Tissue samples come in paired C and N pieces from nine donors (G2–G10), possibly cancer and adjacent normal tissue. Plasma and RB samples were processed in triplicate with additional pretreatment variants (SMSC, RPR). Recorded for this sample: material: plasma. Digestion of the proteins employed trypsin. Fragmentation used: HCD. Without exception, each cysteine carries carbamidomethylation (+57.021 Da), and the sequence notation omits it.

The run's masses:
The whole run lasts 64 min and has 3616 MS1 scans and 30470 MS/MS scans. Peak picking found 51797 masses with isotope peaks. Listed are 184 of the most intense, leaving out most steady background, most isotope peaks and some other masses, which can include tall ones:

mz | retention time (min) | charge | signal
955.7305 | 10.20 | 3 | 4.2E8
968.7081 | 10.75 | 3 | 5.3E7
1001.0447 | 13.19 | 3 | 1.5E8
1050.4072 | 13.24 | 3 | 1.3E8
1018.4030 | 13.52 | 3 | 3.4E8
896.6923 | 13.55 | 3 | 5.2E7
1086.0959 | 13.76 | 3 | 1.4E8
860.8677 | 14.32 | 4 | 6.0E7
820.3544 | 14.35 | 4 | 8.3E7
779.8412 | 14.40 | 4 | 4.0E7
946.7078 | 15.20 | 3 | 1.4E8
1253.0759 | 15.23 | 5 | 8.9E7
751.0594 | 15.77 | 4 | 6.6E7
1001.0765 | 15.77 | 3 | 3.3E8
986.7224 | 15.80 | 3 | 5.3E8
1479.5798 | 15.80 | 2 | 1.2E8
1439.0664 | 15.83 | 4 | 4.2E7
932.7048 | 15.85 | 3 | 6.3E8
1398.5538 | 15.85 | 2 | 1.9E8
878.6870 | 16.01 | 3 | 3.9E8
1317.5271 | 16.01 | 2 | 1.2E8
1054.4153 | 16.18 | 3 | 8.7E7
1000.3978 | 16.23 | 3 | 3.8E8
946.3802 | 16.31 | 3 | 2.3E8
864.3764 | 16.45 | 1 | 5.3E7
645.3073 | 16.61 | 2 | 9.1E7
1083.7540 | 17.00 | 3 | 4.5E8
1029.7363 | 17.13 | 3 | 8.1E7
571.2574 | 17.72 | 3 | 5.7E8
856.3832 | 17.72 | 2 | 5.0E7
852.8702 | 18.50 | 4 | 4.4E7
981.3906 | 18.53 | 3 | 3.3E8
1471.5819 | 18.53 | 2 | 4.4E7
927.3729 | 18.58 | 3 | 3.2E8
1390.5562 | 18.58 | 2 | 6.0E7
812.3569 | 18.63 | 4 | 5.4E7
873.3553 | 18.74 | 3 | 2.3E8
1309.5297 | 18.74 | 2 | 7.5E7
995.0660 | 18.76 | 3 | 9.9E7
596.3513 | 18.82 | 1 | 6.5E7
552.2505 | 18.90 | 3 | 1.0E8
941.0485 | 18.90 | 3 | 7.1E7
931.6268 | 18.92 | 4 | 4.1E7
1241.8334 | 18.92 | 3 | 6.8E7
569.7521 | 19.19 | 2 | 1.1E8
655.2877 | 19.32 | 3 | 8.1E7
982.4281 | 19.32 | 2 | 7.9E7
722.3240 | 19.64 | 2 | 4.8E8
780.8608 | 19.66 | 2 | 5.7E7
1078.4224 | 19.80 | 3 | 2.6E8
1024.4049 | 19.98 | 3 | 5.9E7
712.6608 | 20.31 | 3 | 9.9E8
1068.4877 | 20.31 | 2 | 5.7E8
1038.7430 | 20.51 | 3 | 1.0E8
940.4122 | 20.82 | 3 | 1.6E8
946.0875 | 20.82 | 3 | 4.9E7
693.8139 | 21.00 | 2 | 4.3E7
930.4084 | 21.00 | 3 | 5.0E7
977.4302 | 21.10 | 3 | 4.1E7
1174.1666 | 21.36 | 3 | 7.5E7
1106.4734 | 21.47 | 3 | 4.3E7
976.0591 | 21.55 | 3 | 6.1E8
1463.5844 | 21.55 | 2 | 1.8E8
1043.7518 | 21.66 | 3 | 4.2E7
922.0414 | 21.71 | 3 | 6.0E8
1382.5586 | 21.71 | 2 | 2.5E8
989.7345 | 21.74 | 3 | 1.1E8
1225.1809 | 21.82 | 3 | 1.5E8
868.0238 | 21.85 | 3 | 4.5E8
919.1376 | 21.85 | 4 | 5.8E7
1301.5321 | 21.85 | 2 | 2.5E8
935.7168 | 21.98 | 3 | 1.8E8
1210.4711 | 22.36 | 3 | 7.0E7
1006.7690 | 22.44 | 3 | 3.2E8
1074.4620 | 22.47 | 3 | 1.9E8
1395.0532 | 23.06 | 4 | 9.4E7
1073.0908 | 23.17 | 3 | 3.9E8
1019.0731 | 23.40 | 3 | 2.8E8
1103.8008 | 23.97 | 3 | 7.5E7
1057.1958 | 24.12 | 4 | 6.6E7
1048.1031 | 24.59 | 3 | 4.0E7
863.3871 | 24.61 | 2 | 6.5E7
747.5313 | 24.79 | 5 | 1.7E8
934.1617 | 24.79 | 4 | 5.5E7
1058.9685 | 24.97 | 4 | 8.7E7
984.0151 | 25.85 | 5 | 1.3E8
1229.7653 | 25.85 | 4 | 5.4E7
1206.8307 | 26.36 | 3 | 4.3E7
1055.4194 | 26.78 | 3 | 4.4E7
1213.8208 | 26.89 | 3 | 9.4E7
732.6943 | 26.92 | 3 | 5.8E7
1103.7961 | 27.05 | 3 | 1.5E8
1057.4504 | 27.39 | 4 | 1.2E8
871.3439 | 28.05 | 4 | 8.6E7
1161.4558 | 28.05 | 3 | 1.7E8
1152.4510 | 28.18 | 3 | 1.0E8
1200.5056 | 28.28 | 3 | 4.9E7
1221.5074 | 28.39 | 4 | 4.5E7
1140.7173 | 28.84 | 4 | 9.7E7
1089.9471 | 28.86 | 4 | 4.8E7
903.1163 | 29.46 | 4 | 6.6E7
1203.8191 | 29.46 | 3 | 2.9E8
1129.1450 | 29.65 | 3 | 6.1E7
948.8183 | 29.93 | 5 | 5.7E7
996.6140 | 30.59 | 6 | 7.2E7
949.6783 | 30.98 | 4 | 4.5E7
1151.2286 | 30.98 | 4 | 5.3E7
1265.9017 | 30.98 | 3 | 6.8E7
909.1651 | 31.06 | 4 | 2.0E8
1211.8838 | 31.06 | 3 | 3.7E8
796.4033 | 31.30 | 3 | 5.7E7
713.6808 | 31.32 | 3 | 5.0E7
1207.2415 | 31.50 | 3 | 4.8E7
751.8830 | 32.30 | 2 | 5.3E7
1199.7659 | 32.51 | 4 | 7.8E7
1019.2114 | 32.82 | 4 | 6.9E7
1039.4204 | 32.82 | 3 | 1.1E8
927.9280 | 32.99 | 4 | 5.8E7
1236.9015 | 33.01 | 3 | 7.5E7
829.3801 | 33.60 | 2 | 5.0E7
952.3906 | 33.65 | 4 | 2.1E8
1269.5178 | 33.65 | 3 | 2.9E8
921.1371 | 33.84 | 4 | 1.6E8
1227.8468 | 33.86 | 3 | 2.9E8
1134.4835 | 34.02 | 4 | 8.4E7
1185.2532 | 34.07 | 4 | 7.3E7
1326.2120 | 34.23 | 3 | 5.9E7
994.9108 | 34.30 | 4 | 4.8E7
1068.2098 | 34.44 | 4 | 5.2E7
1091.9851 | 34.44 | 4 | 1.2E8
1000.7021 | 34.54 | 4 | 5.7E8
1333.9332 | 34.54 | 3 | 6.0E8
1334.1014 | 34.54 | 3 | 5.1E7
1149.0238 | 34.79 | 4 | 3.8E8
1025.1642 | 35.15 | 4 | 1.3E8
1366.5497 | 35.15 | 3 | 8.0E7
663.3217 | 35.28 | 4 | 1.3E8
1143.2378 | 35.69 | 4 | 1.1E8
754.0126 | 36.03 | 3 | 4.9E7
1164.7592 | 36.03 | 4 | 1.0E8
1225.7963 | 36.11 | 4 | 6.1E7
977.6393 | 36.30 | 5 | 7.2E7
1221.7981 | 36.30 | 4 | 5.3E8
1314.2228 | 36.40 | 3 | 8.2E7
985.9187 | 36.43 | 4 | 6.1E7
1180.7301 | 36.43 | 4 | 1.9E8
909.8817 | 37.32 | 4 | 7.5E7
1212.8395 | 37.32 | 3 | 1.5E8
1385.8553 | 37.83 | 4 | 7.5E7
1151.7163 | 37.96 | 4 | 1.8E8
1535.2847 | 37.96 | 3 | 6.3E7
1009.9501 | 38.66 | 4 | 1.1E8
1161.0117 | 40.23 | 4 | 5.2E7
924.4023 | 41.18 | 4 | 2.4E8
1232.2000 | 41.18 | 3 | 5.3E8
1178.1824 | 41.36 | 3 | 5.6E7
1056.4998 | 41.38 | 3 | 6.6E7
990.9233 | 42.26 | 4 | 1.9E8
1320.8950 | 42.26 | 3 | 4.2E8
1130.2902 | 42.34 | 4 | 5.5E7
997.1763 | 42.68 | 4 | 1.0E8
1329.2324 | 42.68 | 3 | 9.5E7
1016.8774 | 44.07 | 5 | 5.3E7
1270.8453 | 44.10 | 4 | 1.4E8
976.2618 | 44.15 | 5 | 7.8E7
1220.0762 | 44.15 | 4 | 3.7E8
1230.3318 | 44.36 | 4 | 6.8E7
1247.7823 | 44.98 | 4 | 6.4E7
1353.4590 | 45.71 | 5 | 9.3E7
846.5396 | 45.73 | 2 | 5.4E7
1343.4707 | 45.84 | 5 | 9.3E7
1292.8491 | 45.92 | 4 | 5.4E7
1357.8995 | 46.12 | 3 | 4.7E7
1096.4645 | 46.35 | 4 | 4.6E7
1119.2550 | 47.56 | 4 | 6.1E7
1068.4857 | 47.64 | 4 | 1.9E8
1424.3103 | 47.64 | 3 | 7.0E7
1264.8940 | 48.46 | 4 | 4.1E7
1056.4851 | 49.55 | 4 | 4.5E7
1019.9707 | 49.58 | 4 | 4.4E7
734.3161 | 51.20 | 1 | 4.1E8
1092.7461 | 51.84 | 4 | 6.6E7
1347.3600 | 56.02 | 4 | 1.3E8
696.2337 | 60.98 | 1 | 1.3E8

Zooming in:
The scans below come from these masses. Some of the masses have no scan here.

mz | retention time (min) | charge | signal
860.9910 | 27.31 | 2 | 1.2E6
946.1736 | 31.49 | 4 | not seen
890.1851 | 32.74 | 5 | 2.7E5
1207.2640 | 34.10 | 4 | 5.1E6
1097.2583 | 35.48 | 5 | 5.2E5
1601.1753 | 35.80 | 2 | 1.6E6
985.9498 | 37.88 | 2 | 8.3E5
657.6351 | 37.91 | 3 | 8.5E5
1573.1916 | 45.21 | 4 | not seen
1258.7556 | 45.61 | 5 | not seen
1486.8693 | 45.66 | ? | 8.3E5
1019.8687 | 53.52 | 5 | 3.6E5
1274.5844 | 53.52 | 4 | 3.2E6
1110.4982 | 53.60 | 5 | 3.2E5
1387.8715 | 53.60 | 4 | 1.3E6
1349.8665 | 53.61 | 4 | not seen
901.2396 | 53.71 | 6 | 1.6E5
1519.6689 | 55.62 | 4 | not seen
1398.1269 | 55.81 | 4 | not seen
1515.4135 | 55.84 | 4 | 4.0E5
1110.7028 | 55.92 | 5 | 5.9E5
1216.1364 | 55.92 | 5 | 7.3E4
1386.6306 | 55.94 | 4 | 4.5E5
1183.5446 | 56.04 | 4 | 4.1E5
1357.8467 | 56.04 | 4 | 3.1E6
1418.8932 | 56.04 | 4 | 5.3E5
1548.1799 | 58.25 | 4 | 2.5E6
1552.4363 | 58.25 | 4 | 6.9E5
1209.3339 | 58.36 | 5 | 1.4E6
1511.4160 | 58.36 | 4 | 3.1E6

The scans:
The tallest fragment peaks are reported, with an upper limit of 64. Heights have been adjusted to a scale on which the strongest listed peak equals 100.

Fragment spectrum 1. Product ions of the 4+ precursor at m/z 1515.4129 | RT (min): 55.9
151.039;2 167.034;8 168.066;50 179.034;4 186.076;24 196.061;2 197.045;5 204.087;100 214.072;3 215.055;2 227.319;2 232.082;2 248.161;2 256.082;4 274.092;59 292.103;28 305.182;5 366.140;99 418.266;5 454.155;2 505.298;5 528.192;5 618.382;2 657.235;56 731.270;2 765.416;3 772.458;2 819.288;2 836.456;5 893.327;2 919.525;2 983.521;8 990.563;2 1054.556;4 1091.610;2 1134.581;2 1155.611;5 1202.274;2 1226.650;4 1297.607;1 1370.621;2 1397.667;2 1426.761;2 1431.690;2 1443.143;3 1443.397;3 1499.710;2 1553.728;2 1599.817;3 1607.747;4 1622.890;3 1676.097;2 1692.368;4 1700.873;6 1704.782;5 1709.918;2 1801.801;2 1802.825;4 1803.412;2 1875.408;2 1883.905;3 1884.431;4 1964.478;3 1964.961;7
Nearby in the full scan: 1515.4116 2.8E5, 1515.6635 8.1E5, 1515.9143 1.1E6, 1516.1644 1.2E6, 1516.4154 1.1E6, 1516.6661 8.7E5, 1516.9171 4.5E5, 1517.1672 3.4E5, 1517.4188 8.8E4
Fragment ions: none made
Sequence: not identified

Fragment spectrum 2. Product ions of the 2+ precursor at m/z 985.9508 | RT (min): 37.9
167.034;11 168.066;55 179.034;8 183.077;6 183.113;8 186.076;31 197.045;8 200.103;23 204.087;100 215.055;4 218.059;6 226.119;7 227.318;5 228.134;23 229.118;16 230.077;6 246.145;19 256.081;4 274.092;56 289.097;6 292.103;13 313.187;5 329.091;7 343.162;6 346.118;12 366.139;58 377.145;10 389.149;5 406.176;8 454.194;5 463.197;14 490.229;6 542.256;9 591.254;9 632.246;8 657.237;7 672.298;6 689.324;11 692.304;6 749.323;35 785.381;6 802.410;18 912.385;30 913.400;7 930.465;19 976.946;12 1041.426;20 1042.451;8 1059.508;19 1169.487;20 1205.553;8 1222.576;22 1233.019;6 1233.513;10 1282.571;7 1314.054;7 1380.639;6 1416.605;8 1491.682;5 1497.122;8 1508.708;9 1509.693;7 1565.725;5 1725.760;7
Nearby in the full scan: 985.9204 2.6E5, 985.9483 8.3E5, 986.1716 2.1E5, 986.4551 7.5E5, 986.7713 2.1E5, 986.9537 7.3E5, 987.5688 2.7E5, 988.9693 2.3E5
Fragment ions:
y2 +QV 246.145
y3 +C 406.176
y4 +G 463.197
y5 +Q 591.254
y6 +T 692.304
y7 +G 749.323
y8 +Y 912.385
y9 +E 1041.426
y10 +Q 1169.487
y11 +L 1282.571
b2 +AQ 200.103
b3 +L 313.187
b5 +ND 542.256
b6 +F 689.324
b7 +L 802.410
b8 +Q 930.465
b9 +E 1059.508
b10 +Y 1222.576
b12 +GT 1380.639
b13 +Q 1508.708
b14 +G 1565.725
b15 +C 1725.760
y2-H2O 228.134
y2-NH3 229.118
y3-NH3 389.149
b2-NH3 183.077
b6-NH3 672.298
b7-NH3 785.381
b10-NH3 1205.553
b13-NH3 1491.682
precursor-H2O++ 976.946
internal-GC 218.059
internal-ND 230.077
internal-CQ 289.097
internal-LND 343.162
internal-QGC 346.118
internal-NDF 377.145
internal-LNDF 490.229
Sequence: AQLNDFLQEYGTQGCQV - 99%

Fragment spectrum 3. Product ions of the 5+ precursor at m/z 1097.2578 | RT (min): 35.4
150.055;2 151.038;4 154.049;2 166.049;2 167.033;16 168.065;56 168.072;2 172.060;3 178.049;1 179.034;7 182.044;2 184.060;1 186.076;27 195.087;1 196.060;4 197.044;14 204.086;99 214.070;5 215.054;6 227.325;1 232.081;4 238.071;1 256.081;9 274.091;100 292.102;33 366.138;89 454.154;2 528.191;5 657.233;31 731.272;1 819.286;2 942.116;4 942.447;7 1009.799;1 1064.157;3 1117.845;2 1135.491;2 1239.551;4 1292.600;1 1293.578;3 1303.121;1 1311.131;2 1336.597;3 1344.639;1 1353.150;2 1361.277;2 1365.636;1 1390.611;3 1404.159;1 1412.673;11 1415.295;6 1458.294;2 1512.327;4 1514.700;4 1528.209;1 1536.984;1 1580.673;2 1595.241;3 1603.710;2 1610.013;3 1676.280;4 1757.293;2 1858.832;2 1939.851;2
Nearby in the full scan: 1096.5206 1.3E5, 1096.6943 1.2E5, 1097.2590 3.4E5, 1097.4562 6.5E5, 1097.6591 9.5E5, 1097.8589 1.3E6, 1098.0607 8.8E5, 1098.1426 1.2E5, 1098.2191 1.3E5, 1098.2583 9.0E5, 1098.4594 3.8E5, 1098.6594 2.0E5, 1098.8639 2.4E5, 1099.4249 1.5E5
Fragment ions: none made
Sequence: none found

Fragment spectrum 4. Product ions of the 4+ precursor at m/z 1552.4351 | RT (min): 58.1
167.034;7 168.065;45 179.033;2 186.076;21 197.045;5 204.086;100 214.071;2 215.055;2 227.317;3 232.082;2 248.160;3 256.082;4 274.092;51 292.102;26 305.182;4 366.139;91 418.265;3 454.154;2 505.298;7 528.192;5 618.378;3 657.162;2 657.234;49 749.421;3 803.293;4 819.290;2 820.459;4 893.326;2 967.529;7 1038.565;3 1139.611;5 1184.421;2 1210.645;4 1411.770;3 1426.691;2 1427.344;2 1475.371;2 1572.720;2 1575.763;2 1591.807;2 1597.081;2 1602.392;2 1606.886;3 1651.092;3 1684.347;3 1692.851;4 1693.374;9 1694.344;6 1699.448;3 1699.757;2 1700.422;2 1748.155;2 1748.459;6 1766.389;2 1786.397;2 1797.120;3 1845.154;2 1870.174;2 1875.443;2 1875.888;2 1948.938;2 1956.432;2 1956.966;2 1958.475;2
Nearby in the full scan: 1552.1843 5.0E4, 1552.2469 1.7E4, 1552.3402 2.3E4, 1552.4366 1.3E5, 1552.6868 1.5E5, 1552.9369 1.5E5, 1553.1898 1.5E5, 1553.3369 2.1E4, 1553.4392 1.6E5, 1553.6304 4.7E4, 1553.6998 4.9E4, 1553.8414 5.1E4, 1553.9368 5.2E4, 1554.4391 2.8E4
Fragment ions: none made
Sequence: not identified

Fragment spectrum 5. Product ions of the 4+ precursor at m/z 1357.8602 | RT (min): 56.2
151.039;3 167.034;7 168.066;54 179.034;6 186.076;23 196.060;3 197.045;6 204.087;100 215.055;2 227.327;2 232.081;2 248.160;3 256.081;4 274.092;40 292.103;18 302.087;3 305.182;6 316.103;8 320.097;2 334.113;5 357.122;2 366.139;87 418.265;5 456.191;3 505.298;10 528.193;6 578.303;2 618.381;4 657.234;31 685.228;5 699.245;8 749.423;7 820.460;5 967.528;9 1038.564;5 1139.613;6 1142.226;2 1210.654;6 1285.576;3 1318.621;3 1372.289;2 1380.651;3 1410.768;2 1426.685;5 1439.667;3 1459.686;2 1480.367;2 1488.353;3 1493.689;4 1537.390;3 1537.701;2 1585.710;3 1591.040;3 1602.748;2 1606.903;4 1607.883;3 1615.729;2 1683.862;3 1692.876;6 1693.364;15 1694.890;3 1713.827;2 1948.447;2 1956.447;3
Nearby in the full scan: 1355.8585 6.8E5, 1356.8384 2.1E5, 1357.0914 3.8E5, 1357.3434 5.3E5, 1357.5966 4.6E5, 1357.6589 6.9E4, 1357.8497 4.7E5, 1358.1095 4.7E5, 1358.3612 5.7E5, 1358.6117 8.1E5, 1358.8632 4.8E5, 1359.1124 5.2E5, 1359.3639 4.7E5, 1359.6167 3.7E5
Fragment ions: none made
Sequence: unidentified

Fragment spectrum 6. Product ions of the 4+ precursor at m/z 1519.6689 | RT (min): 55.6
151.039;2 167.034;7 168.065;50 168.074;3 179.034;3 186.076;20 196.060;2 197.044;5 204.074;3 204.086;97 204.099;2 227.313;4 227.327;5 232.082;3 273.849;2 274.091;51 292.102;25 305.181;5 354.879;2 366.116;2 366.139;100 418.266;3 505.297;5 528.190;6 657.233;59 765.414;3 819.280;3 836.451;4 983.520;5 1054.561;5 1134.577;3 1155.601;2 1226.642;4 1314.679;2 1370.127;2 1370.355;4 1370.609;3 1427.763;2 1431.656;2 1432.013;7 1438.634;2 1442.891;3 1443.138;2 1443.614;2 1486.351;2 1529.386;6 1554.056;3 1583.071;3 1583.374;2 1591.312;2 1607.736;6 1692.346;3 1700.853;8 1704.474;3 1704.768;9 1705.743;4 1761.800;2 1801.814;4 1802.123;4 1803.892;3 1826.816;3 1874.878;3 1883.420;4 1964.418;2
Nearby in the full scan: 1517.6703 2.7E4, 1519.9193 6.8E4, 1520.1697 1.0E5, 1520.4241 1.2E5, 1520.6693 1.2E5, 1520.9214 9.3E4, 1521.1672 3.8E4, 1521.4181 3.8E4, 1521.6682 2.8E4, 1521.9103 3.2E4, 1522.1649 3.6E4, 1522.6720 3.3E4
Fragment ions:
y3 +GTK 305.181
y4 +L 418.266
y5 +S 505.297
y7 +M[Oxidation]L 765.414
y8 +A 836.451
y9 +F 983.520
y10 +A 1054.561
y11 +T 1155.601
y12 +A 1226.642
HexNAc-2H2O 168.065
HexNAc-H2O 186.076
HexNAc 204.086
NeuAc-H2O 274.091
NeuAc 292.102
HexHexNAc 366.139
Hex2HexNAc 528.190
HexHexNAcNeuAc 657.233
Y1++ 1700.853
Y3++ 1883.420
Y4++ 1964.418
Sequence: QLAHQSNSTNIFFSPVSIATAFAM[Oxidation]LSLGTK with an N-glycan of about 2878 Da, composition not settled - 90%

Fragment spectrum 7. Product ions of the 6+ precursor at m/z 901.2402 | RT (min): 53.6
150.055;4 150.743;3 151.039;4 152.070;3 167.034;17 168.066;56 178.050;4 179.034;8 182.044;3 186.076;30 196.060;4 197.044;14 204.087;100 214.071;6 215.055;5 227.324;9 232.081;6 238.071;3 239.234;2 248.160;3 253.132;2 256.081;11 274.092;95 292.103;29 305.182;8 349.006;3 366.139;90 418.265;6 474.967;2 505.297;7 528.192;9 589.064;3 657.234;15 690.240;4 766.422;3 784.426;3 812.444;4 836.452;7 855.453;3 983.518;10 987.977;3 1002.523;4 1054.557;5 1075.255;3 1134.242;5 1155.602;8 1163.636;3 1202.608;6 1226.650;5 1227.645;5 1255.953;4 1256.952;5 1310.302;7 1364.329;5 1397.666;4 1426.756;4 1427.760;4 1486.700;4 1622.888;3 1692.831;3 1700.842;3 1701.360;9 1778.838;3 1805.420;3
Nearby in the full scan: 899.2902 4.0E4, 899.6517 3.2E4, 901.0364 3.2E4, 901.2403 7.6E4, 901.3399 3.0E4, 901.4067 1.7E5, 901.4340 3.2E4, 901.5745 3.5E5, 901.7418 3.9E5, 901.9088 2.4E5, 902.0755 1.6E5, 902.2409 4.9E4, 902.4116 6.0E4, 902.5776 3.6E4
Fragment ions:
y2 +TK 248.160
y3 +G 305.182
y4 +L 418.265
y5 +S 505.297
y8 +AM[Oxidation]L 836.452
y9 +F 983.518
y10 +A 1054.557
y11 +T 1155.602
y12 +A 1226.650
y14 +SI 1426.756
y16 +PV 1622.888
y17++ +S 855.453
y19++ +FF 1002.523
HexNAc-2H2O 168.066
HexNAc-H2O 186.076
HexNAc 204.087
NeuAc-H2O 274.092
NeuAc 292.103
HexHexNAc 366.139
Hex2HexNAc 528.192
HexHexNAcNeuAc 657.234
Y1+++ 1134.242
Y3+++ 1255.953
Y1++ 1700.842
y12 isotope 1227.645
y14 isotope 1427.760
Sequence: QLAHQSN[Glycan:HexNAc4Hex5NeuAc2]STNIFFSPVSIATAFAM[Oxidation]LSLGTK - 90%

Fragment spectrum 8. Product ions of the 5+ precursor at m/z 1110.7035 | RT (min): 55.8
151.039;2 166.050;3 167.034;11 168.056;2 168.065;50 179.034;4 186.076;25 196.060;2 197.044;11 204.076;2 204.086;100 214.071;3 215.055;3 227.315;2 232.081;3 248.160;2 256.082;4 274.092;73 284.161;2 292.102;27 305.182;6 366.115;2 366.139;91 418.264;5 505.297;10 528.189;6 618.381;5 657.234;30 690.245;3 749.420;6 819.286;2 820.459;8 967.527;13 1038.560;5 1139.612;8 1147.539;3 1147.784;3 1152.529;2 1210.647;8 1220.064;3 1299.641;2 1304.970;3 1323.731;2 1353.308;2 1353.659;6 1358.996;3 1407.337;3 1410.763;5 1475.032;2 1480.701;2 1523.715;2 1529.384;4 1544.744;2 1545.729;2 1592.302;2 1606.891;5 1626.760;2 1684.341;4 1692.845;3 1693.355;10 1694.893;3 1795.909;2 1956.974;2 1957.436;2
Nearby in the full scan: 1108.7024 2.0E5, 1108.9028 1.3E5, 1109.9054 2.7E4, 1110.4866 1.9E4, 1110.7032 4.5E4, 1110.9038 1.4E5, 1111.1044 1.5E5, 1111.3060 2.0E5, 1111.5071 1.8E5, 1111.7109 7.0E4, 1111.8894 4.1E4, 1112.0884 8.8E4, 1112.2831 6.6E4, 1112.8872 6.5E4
Fragment ions: none made
Sequence: not identified

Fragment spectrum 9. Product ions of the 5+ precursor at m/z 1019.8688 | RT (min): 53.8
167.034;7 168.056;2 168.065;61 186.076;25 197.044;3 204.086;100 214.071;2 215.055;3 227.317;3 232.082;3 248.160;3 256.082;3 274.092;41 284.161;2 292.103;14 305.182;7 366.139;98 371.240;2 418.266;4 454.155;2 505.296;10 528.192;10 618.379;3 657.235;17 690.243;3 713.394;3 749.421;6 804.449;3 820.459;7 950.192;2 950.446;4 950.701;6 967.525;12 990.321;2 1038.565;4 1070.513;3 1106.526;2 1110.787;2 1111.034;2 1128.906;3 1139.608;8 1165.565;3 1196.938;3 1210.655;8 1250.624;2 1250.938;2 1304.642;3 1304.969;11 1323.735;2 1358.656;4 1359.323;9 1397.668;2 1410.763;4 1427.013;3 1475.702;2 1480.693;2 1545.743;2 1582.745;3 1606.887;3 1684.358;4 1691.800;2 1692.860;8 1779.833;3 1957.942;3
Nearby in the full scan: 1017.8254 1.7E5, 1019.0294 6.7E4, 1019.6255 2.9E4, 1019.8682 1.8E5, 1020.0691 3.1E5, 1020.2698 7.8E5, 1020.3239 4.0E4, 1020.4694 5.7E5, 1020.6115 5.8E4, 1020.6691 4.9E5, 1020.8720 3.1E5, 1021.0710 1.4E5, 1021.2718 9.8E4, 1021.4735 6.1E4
Fragment ions:
y2 +TK 248.160
y3 +G 305.182
y4 +L 418.266
y5 +S 505.296
y6 +L 618.379
y7 +M 749.421
y8 +A 820.459
y9 +F 967.525
y10 +A 1038.565
y11 +T 1139.608
y12 +A 1210.655
y13 +I 1323.735
y14 +S 1410.763
y16 +PV 1606.887
HexNAc-2H2O 168.065
HexNAc-H2O 186.076
HexNAc 204.086
NeuAc-H2O 274.092
NeuAc 292.103
HexHexNAc 366.139
Hex2HexNAc 528.192
HexHexNAcNeuAc 657.235
Y1+++ 1128.906
Y4+++ 1304.642
Y5+++ 1358.656
Y1++ 1692.860
internal-SPV 284.161
Y4+++ isotope 1304.969
Sequence: QLAHQSN[Glycan:HexNAc4Hex5NeuAc1]STNIFFSPVSIATAFAMLSLGTK - 90%

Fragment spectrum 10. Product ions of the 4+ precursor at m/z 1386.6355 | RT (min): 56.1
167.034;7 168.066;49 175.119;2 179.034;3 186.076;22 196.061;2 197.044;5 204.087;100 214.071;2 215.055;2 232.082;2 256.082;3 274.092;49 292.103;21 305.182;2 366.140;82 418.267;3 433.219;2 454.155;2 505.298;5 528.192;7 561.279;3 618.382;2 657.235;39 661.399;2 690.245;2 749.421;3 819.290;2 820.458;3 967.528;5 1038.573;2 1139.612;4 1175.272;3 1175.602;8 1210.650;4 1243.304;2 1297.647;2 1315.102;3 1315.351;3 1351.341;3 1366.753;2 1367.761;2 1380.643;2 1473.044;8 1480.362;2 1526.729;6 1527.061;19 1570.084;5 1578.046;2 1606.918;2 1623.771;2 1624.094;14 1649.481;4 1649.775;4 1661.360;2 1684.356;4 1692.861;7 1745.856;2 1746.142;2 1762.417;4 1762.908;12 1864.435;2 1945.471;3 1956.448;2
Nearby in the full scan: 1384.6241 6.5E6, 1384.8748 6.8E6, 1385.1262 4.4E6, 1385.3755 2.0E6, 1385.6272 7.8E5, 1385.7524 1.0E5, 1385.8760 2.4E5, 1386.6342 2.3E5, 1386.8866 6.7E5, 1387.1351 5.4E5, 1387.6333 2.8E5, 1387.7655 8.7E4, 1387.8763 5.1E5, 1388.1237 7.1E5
Fragment ions:
y3 +GTK 305.182
y4 +L 418.267
y5 +S 505.298
y6 +L 618.382
y7 +M 749.421
y8 +A 820.458
y9 +F 967.528
y10 +A 1038.573
y11 +T 1139.612
y12 +A 1210.650
b4-NH3 433.219
b5-NH3 561.279
HexNAc-2H2O 168.066
HexNAc-H2O 186.076
HexNAc 204.087
NeuAc-H2O 274.092
NeuAc 292.103
HexHexNAc 366.140
Hex2HexNAc 528.192
HexHexNAcNeuAc 657.235
Y1++ 1692.861
Y4++ 1956.448
Sequence: QLAHQSN[Glycan:HexNAc7Hex4NeuAc1]STNIFFSPVSIATAFAMLSLGTK isolated at M+1 - 90%

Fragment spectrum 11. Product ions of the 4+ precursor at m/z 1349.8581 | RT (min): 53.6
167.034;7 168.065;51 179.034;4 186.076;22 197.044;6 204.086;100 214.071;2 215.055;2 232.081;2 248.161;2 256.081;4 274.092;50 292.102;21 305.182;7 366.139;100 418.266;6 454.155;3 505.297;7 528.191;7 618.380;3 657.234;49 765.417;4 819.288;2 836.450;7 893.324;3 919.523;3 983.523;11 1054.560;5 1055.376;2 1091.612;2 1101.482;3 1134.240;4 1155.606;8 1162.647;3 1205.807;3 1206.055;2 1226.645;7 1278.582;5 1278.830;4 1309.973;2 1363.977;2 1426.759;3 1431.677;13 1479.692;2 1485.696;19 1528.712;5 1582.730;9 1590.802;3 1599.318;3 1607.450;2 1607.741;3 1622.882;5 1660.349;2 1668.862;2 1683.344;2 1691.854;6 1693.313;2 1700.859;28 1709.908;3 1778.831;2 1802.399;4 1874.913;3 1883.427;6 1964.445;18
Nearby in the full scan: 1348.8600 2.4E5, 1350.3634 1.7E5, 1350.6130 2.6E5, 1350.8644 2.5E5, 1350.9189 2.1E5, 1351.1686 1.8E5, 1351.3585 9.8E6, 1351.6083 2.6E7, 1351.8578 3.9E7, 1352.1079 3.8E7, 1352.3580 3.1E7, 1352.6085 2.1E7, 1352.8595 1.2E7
Fragment ions:
y2 +TK 248.161
y3 +G 305.182
y4 +L 418.266
y5 +S 505.297
y6 +L 618.380
y7 +M[Oxidation] 765.417
y8 +A 836.450
y9 +F 983.523
y10 +A 1054.560
y11 +T 1155.606
y12 +A 1226.645
y14 +SI 1426.759
y16 +PV 1622.882
y17 +S 1709.908
y9-CH4SO 919.523
y11-CH4SO 1091.612
y12-CH4SO 1162.647
HexNAc-2H2O 168.065
HexNAc-H2O 186.076
HexNAc 204.086
NeuAc-H2O 274.092
NeuAc 292.102
HexHexNAc 366.139
Hex2HexNAc 528.191
HexHexNAcNeuAc 657.234
Y1+++ 1134.240
Y4+++ 1309.973
Y5+++ 1363.977
Y0++ 1599.318
Y1++ 1700.859
Y2++ 1802.399
Y3++ 1883.427
Y4++ 1964.445
Sequence: QLAHQSN[Glycan:HexNAc7Hex3NeuAc1]STNIFFSPVSIATAFAM[Oxidation]LSLGTK - 90%

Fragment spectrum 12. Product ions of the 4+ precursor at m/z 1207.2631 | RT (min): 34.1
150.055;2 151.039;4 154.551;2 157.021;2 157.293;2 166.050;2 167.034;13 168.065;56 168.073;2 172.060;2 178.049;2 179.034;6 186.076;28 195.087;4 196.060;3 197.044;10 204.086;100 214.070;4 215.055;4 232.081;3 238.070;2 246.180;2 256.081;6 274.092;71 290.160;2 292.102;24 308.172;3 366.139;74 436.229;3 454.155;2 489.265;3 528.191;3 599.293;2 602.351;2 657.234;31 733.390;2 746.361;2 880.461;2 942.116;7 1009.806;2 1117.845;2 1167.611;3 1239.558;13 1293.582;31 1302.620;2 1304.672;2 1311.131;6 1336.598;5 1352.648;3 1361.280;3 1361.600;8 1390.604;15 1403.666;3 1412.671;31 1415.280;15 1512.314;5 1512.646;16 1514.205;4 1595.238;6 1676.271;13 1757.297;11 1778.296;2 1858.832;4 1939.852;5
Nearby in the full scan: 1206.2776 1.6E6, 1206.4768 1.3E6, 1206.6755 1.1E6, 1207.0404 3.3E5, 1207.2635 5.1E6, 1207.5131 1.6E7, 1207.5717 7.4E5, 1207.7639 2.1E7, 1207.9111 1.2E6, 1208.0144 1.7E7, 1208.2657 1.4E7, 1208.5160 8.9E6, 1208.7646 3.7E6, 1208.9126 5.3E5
Fragment ions:
y2 +VK 246.180
y4 +NE 489.265
y5 +L 602.351
y6 +M 733.390
y7 +F 880.461
y10 +SSL 1167.611
y11 +H 1304.672
b2 +HG 195.087
b3 +I 308.172
b4 +Q 436.229
b5 +Y 599.293
b6 +F 746.361
b3-H2O 290.160
HexNAc-2H2O 168.065
HexNAc-H2O 186.076
HexNAc 204.086
NeuAc-H2O 274.092
NeuAc 292.102
HexHexNAc 366.139
Hex2HexNAc 528.191
HexHexNAcNeuAc 657.234
Y1+++ 942.116
Y2+++ 1009.806
Y4+++ 1117.845
Y0++ 1311.131
Y1++ 1412.671
Y2++ 1514.205
Y3++ 1595.238
Y4++ 1676.271
Y5++ 1757.297
Sequence: HGIQYFNN[Glycan:HexNAc4Hex5NeuAc2]NTQHSSLFMLNEVK - 90%

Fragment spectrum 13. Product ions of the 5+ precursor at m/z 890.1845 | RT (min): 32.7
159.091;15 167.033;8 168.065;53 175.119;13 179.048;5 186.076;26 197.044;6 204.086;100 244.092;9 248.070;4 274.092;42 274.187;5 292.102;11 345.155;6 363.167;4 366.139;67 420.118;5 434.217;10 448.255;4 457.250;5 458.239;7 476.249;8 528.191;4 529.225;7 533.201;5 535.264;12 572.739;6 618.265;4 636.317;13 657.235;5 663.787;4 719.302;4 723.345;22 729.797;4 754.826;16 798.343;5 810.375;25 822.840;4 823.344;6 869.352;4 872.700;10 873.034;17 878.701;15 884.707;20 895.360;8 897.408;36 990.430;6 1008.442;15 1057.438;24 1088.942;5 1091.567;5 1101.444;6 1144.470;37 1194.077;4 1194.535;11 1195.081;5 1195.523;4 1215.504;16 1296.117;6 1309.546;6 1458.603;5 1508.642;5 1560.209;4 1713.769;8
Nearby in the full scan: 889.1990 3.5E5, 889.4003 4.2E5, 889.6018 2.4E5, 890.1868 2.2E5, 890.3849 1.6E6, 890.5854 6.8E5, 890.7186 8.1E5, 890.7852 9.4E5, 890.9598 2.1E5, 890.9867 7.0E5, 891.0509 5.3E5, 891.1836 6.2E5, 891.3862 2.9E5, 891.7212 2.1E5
Fragment ions:
y1 +R 175.119
b4 363.167
b5 +I 476.249
b9 895.360
b10 +I 1008.442
b11 +W 1194.535
b12 +D 1309.546
b14 +QA 1508.642
y13-H2O++ 798.343
b4-H2O 345.155
b5-H2O 458.239
b6-H2O 618.265
b10-H2O 990.430
a5 448.255
W immonium 159.091
Sequence: FGGTICSGDIWDQASCSSSTTCVRQAQCGQDFQCKETGR isolated at M+1 - 55%; else another sequence or form - 45%

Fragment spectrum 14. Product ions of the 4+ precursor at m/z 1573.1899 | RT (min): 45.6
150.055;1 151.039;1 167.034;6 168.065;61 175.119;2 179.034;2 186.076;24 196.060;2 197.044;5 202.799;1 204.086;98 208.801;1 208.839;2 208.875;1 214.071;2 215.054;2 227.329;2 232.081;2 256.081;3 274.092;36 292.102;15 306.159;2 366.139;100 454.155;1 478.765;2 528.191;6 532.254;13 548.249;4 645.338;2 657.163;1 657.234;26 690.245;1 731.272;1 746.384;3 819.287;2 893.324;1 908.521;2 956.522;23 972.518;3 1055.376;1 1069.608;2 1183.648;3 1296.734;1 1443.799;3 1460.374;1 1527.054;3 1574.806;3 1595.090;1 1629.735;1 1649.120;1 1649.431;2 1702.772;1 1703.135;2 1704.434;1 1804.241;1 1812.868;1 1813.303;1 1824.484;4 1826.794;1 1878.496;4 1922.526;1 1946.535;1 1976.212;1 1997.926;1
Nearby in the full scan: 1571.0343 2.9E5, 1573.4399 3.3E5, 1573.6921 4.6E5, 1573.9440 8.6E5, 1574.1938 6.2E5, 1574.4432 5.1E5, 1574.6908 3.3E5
Fragment ions:
y1 +R 175.119
y2 +M 306.159
y4 +PE 532.254
y5 +I 645.338
y6 +T 746.384
y8 +PL 956.522
y8++ 478.765
y9 +I 1069.608
y10 +N 1183.648
y11 +L 1296.734
y12 +F 1443.799
HexNAc-2H2O 168.065
HexNAc-H2O 186.076
HexNAc 204.086
NeuAc-H2O 274.092
NeuAc 292.102
HexHexNAc 366.139
Hex2HexNAc 528.191
HexHexNAcNeuAc 657.234
Y1+++ 1527.054
Y4+++ 1702.772
Sequence: YNQN[Glycan:HexNAc4Hex5NeuAc1]FSAGNNENIM[Oxidation]EAHVGINGEANLDFLNIPLTIPEMR - 90%

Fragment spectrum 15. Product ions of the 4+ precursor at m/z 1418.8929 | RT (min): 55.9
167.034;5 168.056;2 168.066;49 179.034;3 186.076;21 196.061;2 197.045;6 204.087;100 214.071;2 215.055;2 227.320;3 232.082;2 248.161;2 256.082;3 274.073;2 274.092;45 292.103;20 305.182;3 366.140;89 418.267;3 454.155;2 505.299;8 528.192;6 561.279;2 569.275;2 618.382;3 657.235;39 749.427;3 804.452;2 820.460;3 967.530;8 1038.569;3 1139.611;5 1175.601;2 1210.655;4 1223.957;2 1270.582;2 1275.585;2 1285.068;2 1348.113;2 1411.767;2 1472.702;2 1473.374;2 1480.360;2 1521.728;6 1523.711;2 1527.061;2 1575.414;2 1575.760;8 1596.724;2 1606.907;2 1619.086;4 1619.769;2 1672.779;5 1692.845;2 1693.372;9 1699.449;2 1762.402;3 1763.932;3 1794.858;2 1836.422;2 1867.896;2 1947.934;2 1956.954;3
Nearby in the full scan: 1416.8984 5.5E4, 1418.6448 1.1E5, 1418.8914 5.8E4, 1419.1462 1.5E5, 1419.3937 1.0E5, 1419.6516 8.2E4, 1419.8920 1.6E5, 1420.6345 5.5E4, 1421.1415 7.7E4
Fragment ions: none made
Sequence: unassigned

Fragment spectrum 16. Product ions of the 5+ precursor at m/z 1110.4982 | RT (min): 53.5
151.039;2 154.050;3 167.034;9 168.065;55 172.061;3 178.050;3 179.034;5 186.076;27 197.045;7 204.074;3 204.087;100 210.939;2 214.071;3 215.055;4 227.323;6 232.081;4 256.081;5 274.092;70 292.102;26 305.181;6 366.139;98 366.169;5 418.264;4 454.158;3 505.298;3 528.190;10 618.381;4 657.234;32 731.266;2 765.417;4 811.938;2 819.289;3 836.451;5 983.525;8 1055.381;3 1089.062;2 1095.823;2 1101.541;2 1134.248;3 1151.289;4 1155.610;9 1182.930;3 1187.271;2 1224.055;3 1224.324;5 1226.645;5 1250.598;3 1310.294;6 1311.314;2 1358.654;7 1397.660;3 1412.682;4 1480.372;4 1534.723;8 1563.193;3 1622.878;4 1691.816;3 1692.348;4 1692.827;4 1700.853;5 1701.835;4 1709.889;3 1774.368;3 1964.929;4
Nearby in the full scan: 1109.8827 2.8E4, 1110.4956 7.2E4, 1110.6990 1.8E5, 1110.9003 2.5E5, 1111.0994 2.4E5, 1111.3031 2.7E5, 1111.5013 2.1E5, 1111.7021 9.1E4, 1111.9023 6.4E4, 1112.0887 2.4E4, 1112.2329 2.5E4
Fragment ions:
y3 +GTK 305.181
y4 +L 418.264
y5 +S 505.298
y6 +L 618.381
y7 +M[Oxidation] 765.417
y8 +A 836.451
y9 +F 983.525
y11 +TA 1155.610
y12 +A 1226.645
y16 1622.878
y16++ 811.938
y17 +S 1709.889
HexNAc-2H2O 168.065
HexNAc-H2O 186.076
HexNAc 204.087
NeuAc-H2O 274.092
NeuAc 292.102
HexHexNAc 366.139
Hex2HexNAc 528.190
HexHexNAcNeuAc 657.234
Y1+++ 1134.248
Y1+Fuc+++ 1182.930
Y1++ 1700.853
Sequence: QLAHQSN[Glycan:HexNAc4Hex5Fuc1NeuAc2]STNIFFSPVSIATAFAM[Oxidation]LSLGTK - 90%

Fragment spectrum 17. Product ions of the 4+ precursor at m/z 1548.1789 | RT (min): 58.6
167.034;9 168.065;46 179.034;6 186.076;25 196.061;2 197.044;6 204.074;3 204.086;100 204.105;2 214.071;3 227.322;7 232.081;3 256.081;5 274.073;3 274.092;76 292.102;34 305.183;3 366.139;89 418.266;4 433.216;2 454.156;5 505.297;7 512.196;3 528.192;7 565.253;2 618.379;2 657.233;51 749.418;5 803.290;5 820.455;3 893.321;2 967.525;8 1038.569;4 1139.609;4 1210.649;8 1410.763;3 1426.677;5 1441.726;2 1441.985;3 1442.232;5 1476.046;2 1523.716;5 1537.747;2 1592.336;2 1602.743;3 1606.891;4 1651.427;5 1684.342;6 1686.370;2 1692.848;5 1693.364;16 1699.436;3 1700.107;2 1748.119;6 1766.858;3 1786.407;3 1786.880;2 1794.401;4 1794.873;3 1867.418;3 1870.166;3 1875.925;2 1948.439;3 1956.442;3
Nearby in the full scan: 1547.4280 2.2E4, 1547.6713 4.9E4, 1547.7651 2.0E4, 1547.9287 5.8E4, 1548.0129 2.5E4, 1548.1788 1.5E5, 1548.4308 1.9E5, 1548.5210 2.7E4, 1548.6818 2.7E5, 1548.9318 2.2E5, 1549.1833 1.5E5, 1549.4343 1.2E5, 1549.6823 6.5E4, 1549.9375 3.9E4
Fragment ions:
y3 +GTK 305.183
y4 +L 418.266
y5 +S 505.297
y6 +L 618.379
y7 +M 749.418
y8 +A 820.455
y9 +F 967.525
y10 +A 1038.569
y11 +T 1139.609
y12 +A 1210.649
y14 +SI 1410.763
y16 +PV 1606.891
b4-NH3 433.216
HexNAc-2H2O 168.065
HexNAc-H2O 186.076
HexNAc 204.086
NeuAc-H2O 274.092
NeuAc 292.102
HexHexNAc 366.139
HexHexNAcFuc 512.196
Hex2HexNAc 528.192
HexHexNAcNeuAc 657.233
Y1++ 1692.848
Y2++ 1794.401
Y2+Fuc++ 1867.418
Y4++ 1956.442
Sequence: QLAHQSN[Glycan:HexNAc5Hex6Fuc1NeuAc3]STNIFFSPVSIATAFAMLSLGTK isolated at M+1 - 90%

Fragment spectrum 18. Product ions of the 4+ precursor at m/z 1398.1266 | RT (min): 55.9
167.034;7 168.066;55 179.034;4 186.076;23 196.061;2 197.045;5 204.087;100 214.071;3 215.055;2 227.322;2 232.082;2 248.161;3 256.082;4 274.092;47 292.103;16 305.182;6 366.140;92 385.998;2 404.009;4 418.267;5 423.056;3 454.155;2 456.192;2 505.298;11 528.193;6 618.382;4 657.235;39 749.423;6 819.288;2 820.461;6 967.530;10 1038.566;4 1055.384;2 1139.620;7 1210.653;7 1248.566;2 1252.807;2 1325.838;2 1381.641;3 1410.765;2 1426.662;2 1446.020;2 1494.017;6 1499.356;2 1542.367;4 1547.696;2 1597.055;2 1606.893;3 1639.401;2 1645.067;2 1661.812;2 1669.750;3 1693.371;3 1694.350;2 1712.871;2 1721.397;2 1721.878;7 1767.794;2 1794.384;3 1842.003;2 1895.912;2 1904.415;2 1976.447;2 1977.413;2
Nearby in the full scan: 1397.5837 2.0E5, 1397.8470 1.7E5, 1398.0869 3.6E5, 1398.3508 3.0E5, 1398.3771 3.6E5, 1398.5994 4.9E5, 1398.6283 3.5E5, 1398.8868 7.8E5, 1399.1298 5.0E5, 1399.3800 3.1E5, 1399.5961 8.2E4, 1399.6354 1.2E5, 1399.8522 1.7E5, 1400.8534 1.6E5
Fragment ions: none made
Sequence: no reliable match

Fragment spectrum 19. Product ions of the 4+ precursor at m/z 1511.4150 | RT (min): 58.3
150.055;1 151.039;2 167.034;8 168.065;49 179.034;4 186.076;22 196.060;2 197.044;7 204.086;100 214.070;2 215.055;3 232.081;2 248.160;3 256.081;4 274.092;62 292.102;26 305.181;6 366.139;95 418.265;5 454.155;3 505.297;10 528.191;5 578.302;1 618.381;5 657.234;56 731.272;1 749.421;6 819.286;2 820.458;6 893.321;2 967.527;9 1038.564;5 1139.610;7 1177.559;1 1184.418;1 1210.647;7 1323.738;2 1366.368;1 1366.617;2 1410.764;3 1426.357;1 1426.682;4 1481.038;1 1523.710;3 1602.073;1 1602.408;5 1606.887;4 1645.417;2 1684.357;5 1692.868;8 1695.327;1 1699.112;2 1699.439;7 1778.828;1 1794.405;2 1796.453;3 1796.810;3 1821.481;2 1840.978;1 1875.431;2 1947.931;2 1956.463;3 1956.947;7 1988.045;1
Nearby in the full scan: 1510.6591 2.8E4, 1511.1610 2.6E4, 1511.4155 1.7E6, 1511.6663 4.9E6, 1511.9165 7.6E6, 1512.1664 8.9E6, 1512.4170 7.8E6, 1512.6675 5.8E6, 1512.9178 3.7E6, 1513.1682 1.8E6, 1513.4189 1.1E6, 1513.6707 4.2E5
Fragment ions:
y2 +TK 248.160
y3 +G 305.181
y4 +L 418.265
y5 +S 505.297
y6 +L 618.381
y7 +M 749.421
y8 +A 820.458
y9 +F 967.527
y10 +A 1038.564
y11 +T 1139.610
y12 +A 1210.647
y13 +I 1323.738
y14 +S 1410.764
y16 +PV 1606.887
y18 +FS 1840.978
y19 +F 1988.045
b5 578.302
b11-NH3 1177.559
HexNAc-2H2O 168.065
HexNAc-H2O 186.076
HexNAc 204.086
NeuAc-H2O 274.092
NeuAc 292.102
HexHexNAc 366.139
Hex2HexNAc 528.191
HexHexNAcNeuAc 657.234
Y1++ 1692.868
Y2++ 1794.405
Y3++ 1875.431
Y4++ 1956.463
Sequence: QLAHQSN[Glycan:HexNAc5Hex6NeuAc3]STNIFFSPVSIATAFAMLSLGTK - 90%

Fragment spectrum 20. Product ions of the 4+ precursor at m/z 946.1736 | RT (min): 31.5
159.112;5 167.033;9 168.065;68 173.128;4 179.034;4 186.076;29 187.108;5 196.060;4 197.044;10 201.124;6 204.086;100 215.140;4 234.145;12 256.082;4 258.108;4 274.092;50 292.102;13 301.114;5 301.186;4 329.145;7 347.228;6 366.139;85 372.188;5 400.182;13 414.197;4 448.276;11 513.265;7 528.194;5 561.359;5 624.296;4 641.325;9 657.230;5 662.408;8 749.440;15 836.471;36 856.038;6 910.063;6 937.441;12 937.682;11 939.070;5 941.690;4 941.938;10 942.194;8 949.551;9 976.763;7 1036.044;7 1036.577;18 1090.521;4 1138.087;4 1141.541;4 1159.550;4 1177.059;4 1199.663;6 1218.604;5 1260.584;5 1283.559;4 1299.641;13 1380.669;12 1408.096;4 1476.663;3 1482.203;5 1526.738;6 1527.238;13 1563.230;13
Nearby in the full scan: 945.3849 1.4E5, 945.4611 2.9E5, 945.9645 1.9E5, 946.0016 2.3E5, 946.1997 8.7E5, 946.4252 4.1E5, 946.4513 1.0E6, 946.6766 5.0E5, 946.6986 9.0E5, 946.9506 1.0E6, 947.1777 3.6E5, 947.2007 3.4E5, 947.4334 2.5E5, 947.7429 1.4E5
Fragment ions:
y2 +SK 234.145
y3 +L 347.228
y4 +T 448.276
y5 +L 561.359
y6 +T 662.408
y7 +S 749.440
y8 +S 836.471
y9 +L 949.551
y10 +S 1036.577
b3 +VDN 329.145
b4 +A 400.182
b5 +L 513.265
b6 +Q 641.325
b6-NH3 624.296
a2 187.108
a4 372.188
internal-DNA 301.114
internal-DNAL 414.197
Sequence: VDNALQSGNSQES[Phospho]VTEQDS[Phospho]KDSTYSLSSTLTLSK isolated at M+2 - 5%; else VDNALQSGNS[Phospho]QES[Phospho]VTEQDSKDSTYSLSSTLTLSK isolated at M+2 - 5%; else VDNALQSGNS[Phospho]QESVTEQDS[Phospho]KDSTYSLSSTLTLSK isolated at M+2 - 5%; else VDNALQSGNSQES[Phospho]VTEQDSKDS[Phospho]TYSLSSTLTLSK isolated at M+2 - 5%; else another sequence or form - 80%
The site of the modification is ambiguous.

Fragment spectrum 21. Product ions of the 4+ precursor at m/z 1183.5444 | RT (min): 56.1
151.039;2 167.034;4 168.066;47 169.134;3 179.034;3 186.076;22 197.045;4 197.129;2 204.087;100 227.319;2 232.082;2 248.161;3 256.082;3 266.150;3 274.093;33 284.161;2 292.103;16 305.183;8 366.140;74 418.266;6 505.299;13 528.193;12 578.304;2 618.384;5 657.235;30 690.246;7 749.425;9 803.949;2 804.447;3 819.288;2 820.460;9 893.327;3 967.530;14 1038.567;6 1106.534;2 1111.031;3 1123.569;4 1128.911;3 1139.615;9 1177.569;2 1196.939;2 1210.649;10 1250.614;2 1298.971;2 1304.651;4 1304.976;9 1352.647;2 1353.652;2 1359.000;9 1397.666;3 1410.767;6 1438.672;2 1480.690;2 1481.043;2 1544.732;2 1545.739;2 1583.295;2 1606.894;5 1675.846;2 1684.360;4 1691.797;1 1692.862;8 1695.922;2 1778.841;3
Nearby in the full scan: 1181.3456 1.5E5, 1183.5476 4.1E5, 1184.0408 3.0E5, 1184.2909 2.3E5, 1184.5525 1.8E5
Fragment ions:
y2 +TK 248.161
y3 +G 305.183
y4 +L 418.266
y5 +S 505.299
y6 +L 618.384
y7 +M 749.425
y8 +A 820.460
y9 +F 967.530
y10 +A 1038.567
y11 +T 1139.615
y12 +A 1210.649
y14 +SI 1410.767
y16 +PV 1606.894
y16++ 803.949
b5 578.304
b11-NH3 1177.569
HexNAc-2H2O 168.066
HexNAc-H2O 186.076
HexNAc 204.087
NeuAc-H2O 274.093
NeuAc 292.103
HexHexNAc 366.140
Hex2HexNAc 528.193
HexHexNAcNeuAc 657.235
Y1+++ 1128.911
Y3+++ 1250.614
Y4+++ 1304.651
Y1++ 1692.862
internal-PV-CO 169.134
internal-PV 197.129
internal-SPV-H2O 266.150
internal-SPV 284.161
y16++ isotope 804.447
Y4+++ isotope 1304.976
Sequence: QLAHQSN[Glycan:HexNAc3Hex4NeuAc1]STNIFFSPVSIATAFAMLSLGTK isolated at M+1 - 90%

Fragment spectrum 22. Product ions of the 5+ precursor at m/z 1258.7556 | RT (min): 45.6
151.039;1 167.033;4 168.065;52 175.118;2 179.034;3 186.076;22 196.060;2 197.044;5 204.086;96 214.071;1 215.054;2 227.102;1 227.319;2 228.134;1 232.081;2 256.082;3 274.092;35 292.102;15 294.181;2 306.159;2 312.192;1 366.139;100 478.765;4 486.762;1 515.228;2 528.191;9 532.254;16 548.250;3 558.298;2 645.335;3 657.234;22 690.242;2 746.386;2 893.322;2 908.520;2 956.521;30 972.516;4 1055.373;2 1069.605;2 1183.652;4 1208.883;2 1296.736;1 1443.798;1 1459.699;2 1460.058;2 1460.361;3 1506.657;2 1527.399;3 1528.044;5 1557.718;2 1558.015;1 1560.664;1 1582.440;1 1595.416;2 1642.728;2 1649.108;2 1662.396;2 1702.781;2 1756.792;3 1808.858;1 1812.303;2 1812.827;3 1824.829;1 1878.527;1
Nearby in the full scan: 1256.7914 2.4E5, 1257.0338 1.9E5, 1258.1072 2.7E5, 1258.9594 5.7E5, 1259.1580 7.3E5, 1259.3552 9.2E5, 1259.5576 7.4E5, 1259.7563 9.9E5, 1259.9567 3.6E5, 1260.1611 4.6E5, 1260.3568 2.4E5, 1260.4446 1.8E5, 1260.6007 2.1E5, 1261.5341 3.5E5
Fragment ions:
y1 +R 175.118
y2 +M 306.159
y4 +PE 532.254
y5 +I 645.335
y6 +T 746.386
y8 +PL 956.521
y8++ 478.765
y9 +I 1069.605
y10 +N 1183.652
y11 +L 1296.736
y12 +F 1443.798
y4-NH3 515.228
HexNAc-2H2O 168.065
HexNAc-H2O 186.076
HexNAc 204.086
NeuAc-H2O 274.092
NeuAc 292.102
HexHexNAc 366.139
Hex2HexNAc 528.191
HexHexNAcNeuAc 657.234
Y4+++ 1702.781
Y5+++ 1756.792
internal-PE 227.102
internal-NI 228.134
internal-PLT-H2O 294.181
internal-PLT 312.192
Sequence: YNQN[Glycan:HexNAc4Hex5NeuAc1]FSAGNNENIM[Oxidation]EAHVGINGEANLDFLNIPLTIPEMR - 90%

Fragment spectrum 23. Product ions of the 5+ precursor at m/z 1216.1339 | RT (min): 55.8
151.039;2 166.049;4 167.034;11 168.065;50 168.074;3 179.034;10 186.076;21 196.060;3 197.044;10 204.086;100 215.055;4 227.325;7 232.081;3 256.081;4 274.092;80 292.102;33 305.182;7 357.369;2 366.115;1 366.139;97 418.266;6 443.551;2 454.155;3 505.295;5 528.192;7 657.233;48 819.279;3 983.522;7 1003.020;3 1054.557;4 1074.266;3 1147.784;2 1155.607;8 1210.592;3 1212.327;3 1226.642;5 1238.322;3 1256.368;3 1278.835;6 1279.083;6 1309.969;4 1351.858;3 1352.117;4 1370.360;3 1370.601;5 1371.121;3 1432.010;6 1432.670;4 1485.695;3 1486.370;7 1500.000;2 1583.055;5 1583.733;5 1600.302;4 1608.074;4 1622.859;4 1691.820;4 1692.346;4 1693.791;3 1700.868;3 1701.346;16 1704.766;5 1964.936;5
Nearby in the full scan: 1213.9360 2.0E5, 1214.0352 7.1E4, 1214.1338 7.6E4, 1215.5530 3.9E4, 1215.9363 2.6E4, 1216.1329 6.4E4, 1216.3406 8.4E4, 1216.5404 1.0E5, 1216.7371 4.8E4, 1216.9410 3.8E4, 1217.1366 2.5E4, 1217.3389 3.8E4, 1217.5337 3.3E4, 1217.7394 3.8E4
Fragment ions:
y3 +GTK 305.182
y4 +L 418.266
y5 +S 505.295
y9 983.522
y10 +A 1054.557
y11 +T 1155.607
y12 +A 1226.642
HexNAc-2H2O 168.065
HexNAc-H2O 186.076
HexNAc 204.086
NeuAc-H2O 274.092
NeuAc 292.102
HexHexNAc 366.139
Hex2HexNAc 528.192
HexHexNAcNeuAc 657.233
Y4+++ 1309.969
Y1++ 1700.868
Sequence: QLAHQSNSTNIFFSPVSIATAFAM[Oxidation]LSLGTK, glycosylated (about 2879 Da of glycan, composition uncertain) - 90%

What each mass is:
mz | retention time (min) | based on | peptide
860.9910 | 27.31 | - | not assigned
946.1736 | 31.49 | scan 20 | VDNALQSGNSQES[Phospho]VTEQDS[Phospho]KDSTYSLSSTLTLSK isolated at M+2 (only a guess)
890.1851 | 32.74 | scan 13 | FGGTICSGDIWDQASCSSSTTCVRQAQCGQDFQCKETGR isolated at M+1 (uncertain)
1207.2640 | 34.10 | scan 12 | HGIQYFNN[Glycan:HexNAc4Hex5NeuAc2]NTQHSSLFMLNEVK
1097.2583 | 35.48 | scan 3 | not assigned
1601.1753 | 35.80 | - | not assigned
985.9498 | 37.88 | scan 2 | AQLNDFLQEYGTQGCQV
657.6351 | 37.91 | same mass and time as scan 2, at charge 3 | AQLNDFLQEYGTQGCQV
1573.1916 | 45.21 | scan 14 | YNQN[Glycan:HexNAc4Hex5NeuAc1]FSAGNNENIM[Oxidation]EAHVGINGEANLDFLNIPLTIPEMR
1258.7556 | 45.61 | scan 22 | YNQN[Glycan:HexNAc4Hex5NeuAc1]FSAGNNENIM[Oxidation]EAHVGINGEANLDFLNIPLTIPEMR
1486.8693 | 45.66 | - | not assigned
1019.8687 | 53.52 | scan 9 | QLAHQSN[Glycan:HexNAc4Hex5NeuAc1]STNIFFSPVSIATAFAMLSLGTK
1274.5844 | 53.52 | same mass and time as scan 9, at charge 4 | QLAHQSN[Glycan:HexNAc4Hex5NeuAc1]STNIFFSPVSIATAFAMLSLGTK
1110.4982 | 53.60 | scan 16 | QLAHQSN[Glycan:HexNAc4Hex5Fuc1NeuAc2]STNIFFSPVSIATAFAM[Oxidation]LSLGTK
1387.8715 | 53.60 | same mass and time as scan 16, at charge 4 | QLAHQSN[Glycan:HexNAc4Hex5Fuc1NeuAc2]STNIFFSPVSIATAFAM[Oxidation]LSLGTK
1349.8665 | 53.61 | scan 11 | QLAHQSN[Glycan:HexNAc7Hex3NeuAc1]STNIFFSPVSIATAFAM[Oxidation]LSLGTK
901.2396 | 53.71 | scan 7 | QLAHQSN[Glycan:HexNAc4Hex5NeuAc2]STNIFFSPVSIATAFAM[Oxidation]LSLGTK
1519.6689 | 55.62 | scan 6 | QLAHQSNSTNIFFSPVSIATAFAM[Oxidation]LSLGTK plus an N-glycan near 2878 Da; its composition is open
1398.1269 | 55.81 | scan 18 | not assigned
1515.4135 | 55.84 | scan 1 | not assigned
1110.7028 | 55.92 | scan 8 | not assigned
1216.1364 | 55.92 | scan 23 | QLAHQSNSTNIFFSPVSIATAFAM[Oxidation]LSLGTK with an N-glycan of about 2879 Da, composition not settled
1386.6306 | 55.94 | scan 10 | QLAHQSN[Glycan:HexNAc7Hex4NeuAc1]STNIFFSPVSIATAFAMLSLGTK isolated at M+1
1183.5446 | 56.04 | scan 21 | QLAHQSN[Glycan:HexNAc3Hex4NeuAc1]STNIFFSPVSIATAFAMLSLGTK isolated at M+1
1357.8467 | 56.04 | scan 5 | not assigned
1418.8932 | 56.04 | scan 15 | not assigned
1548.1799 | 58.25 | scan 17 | QLAHQSN[Glycan:HexNAc5Hex6Fuc1NeuAc3]STNIFFSPVSIATAFAMLSLGTK isolated at M+1
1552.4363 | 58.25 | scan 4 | not assigned
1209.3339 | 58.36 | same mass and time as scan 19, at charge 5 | QLAHQSN[Glycan:HexNAc5Hex6NeuAc3]STNIFFSPVSIATAFAMLSLGTK
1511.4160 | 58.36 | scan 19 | QLAHQSN[Glycan:HexNAc5Hex6NeuAc3]STNIFFSPVSIATAFAMLSLGTK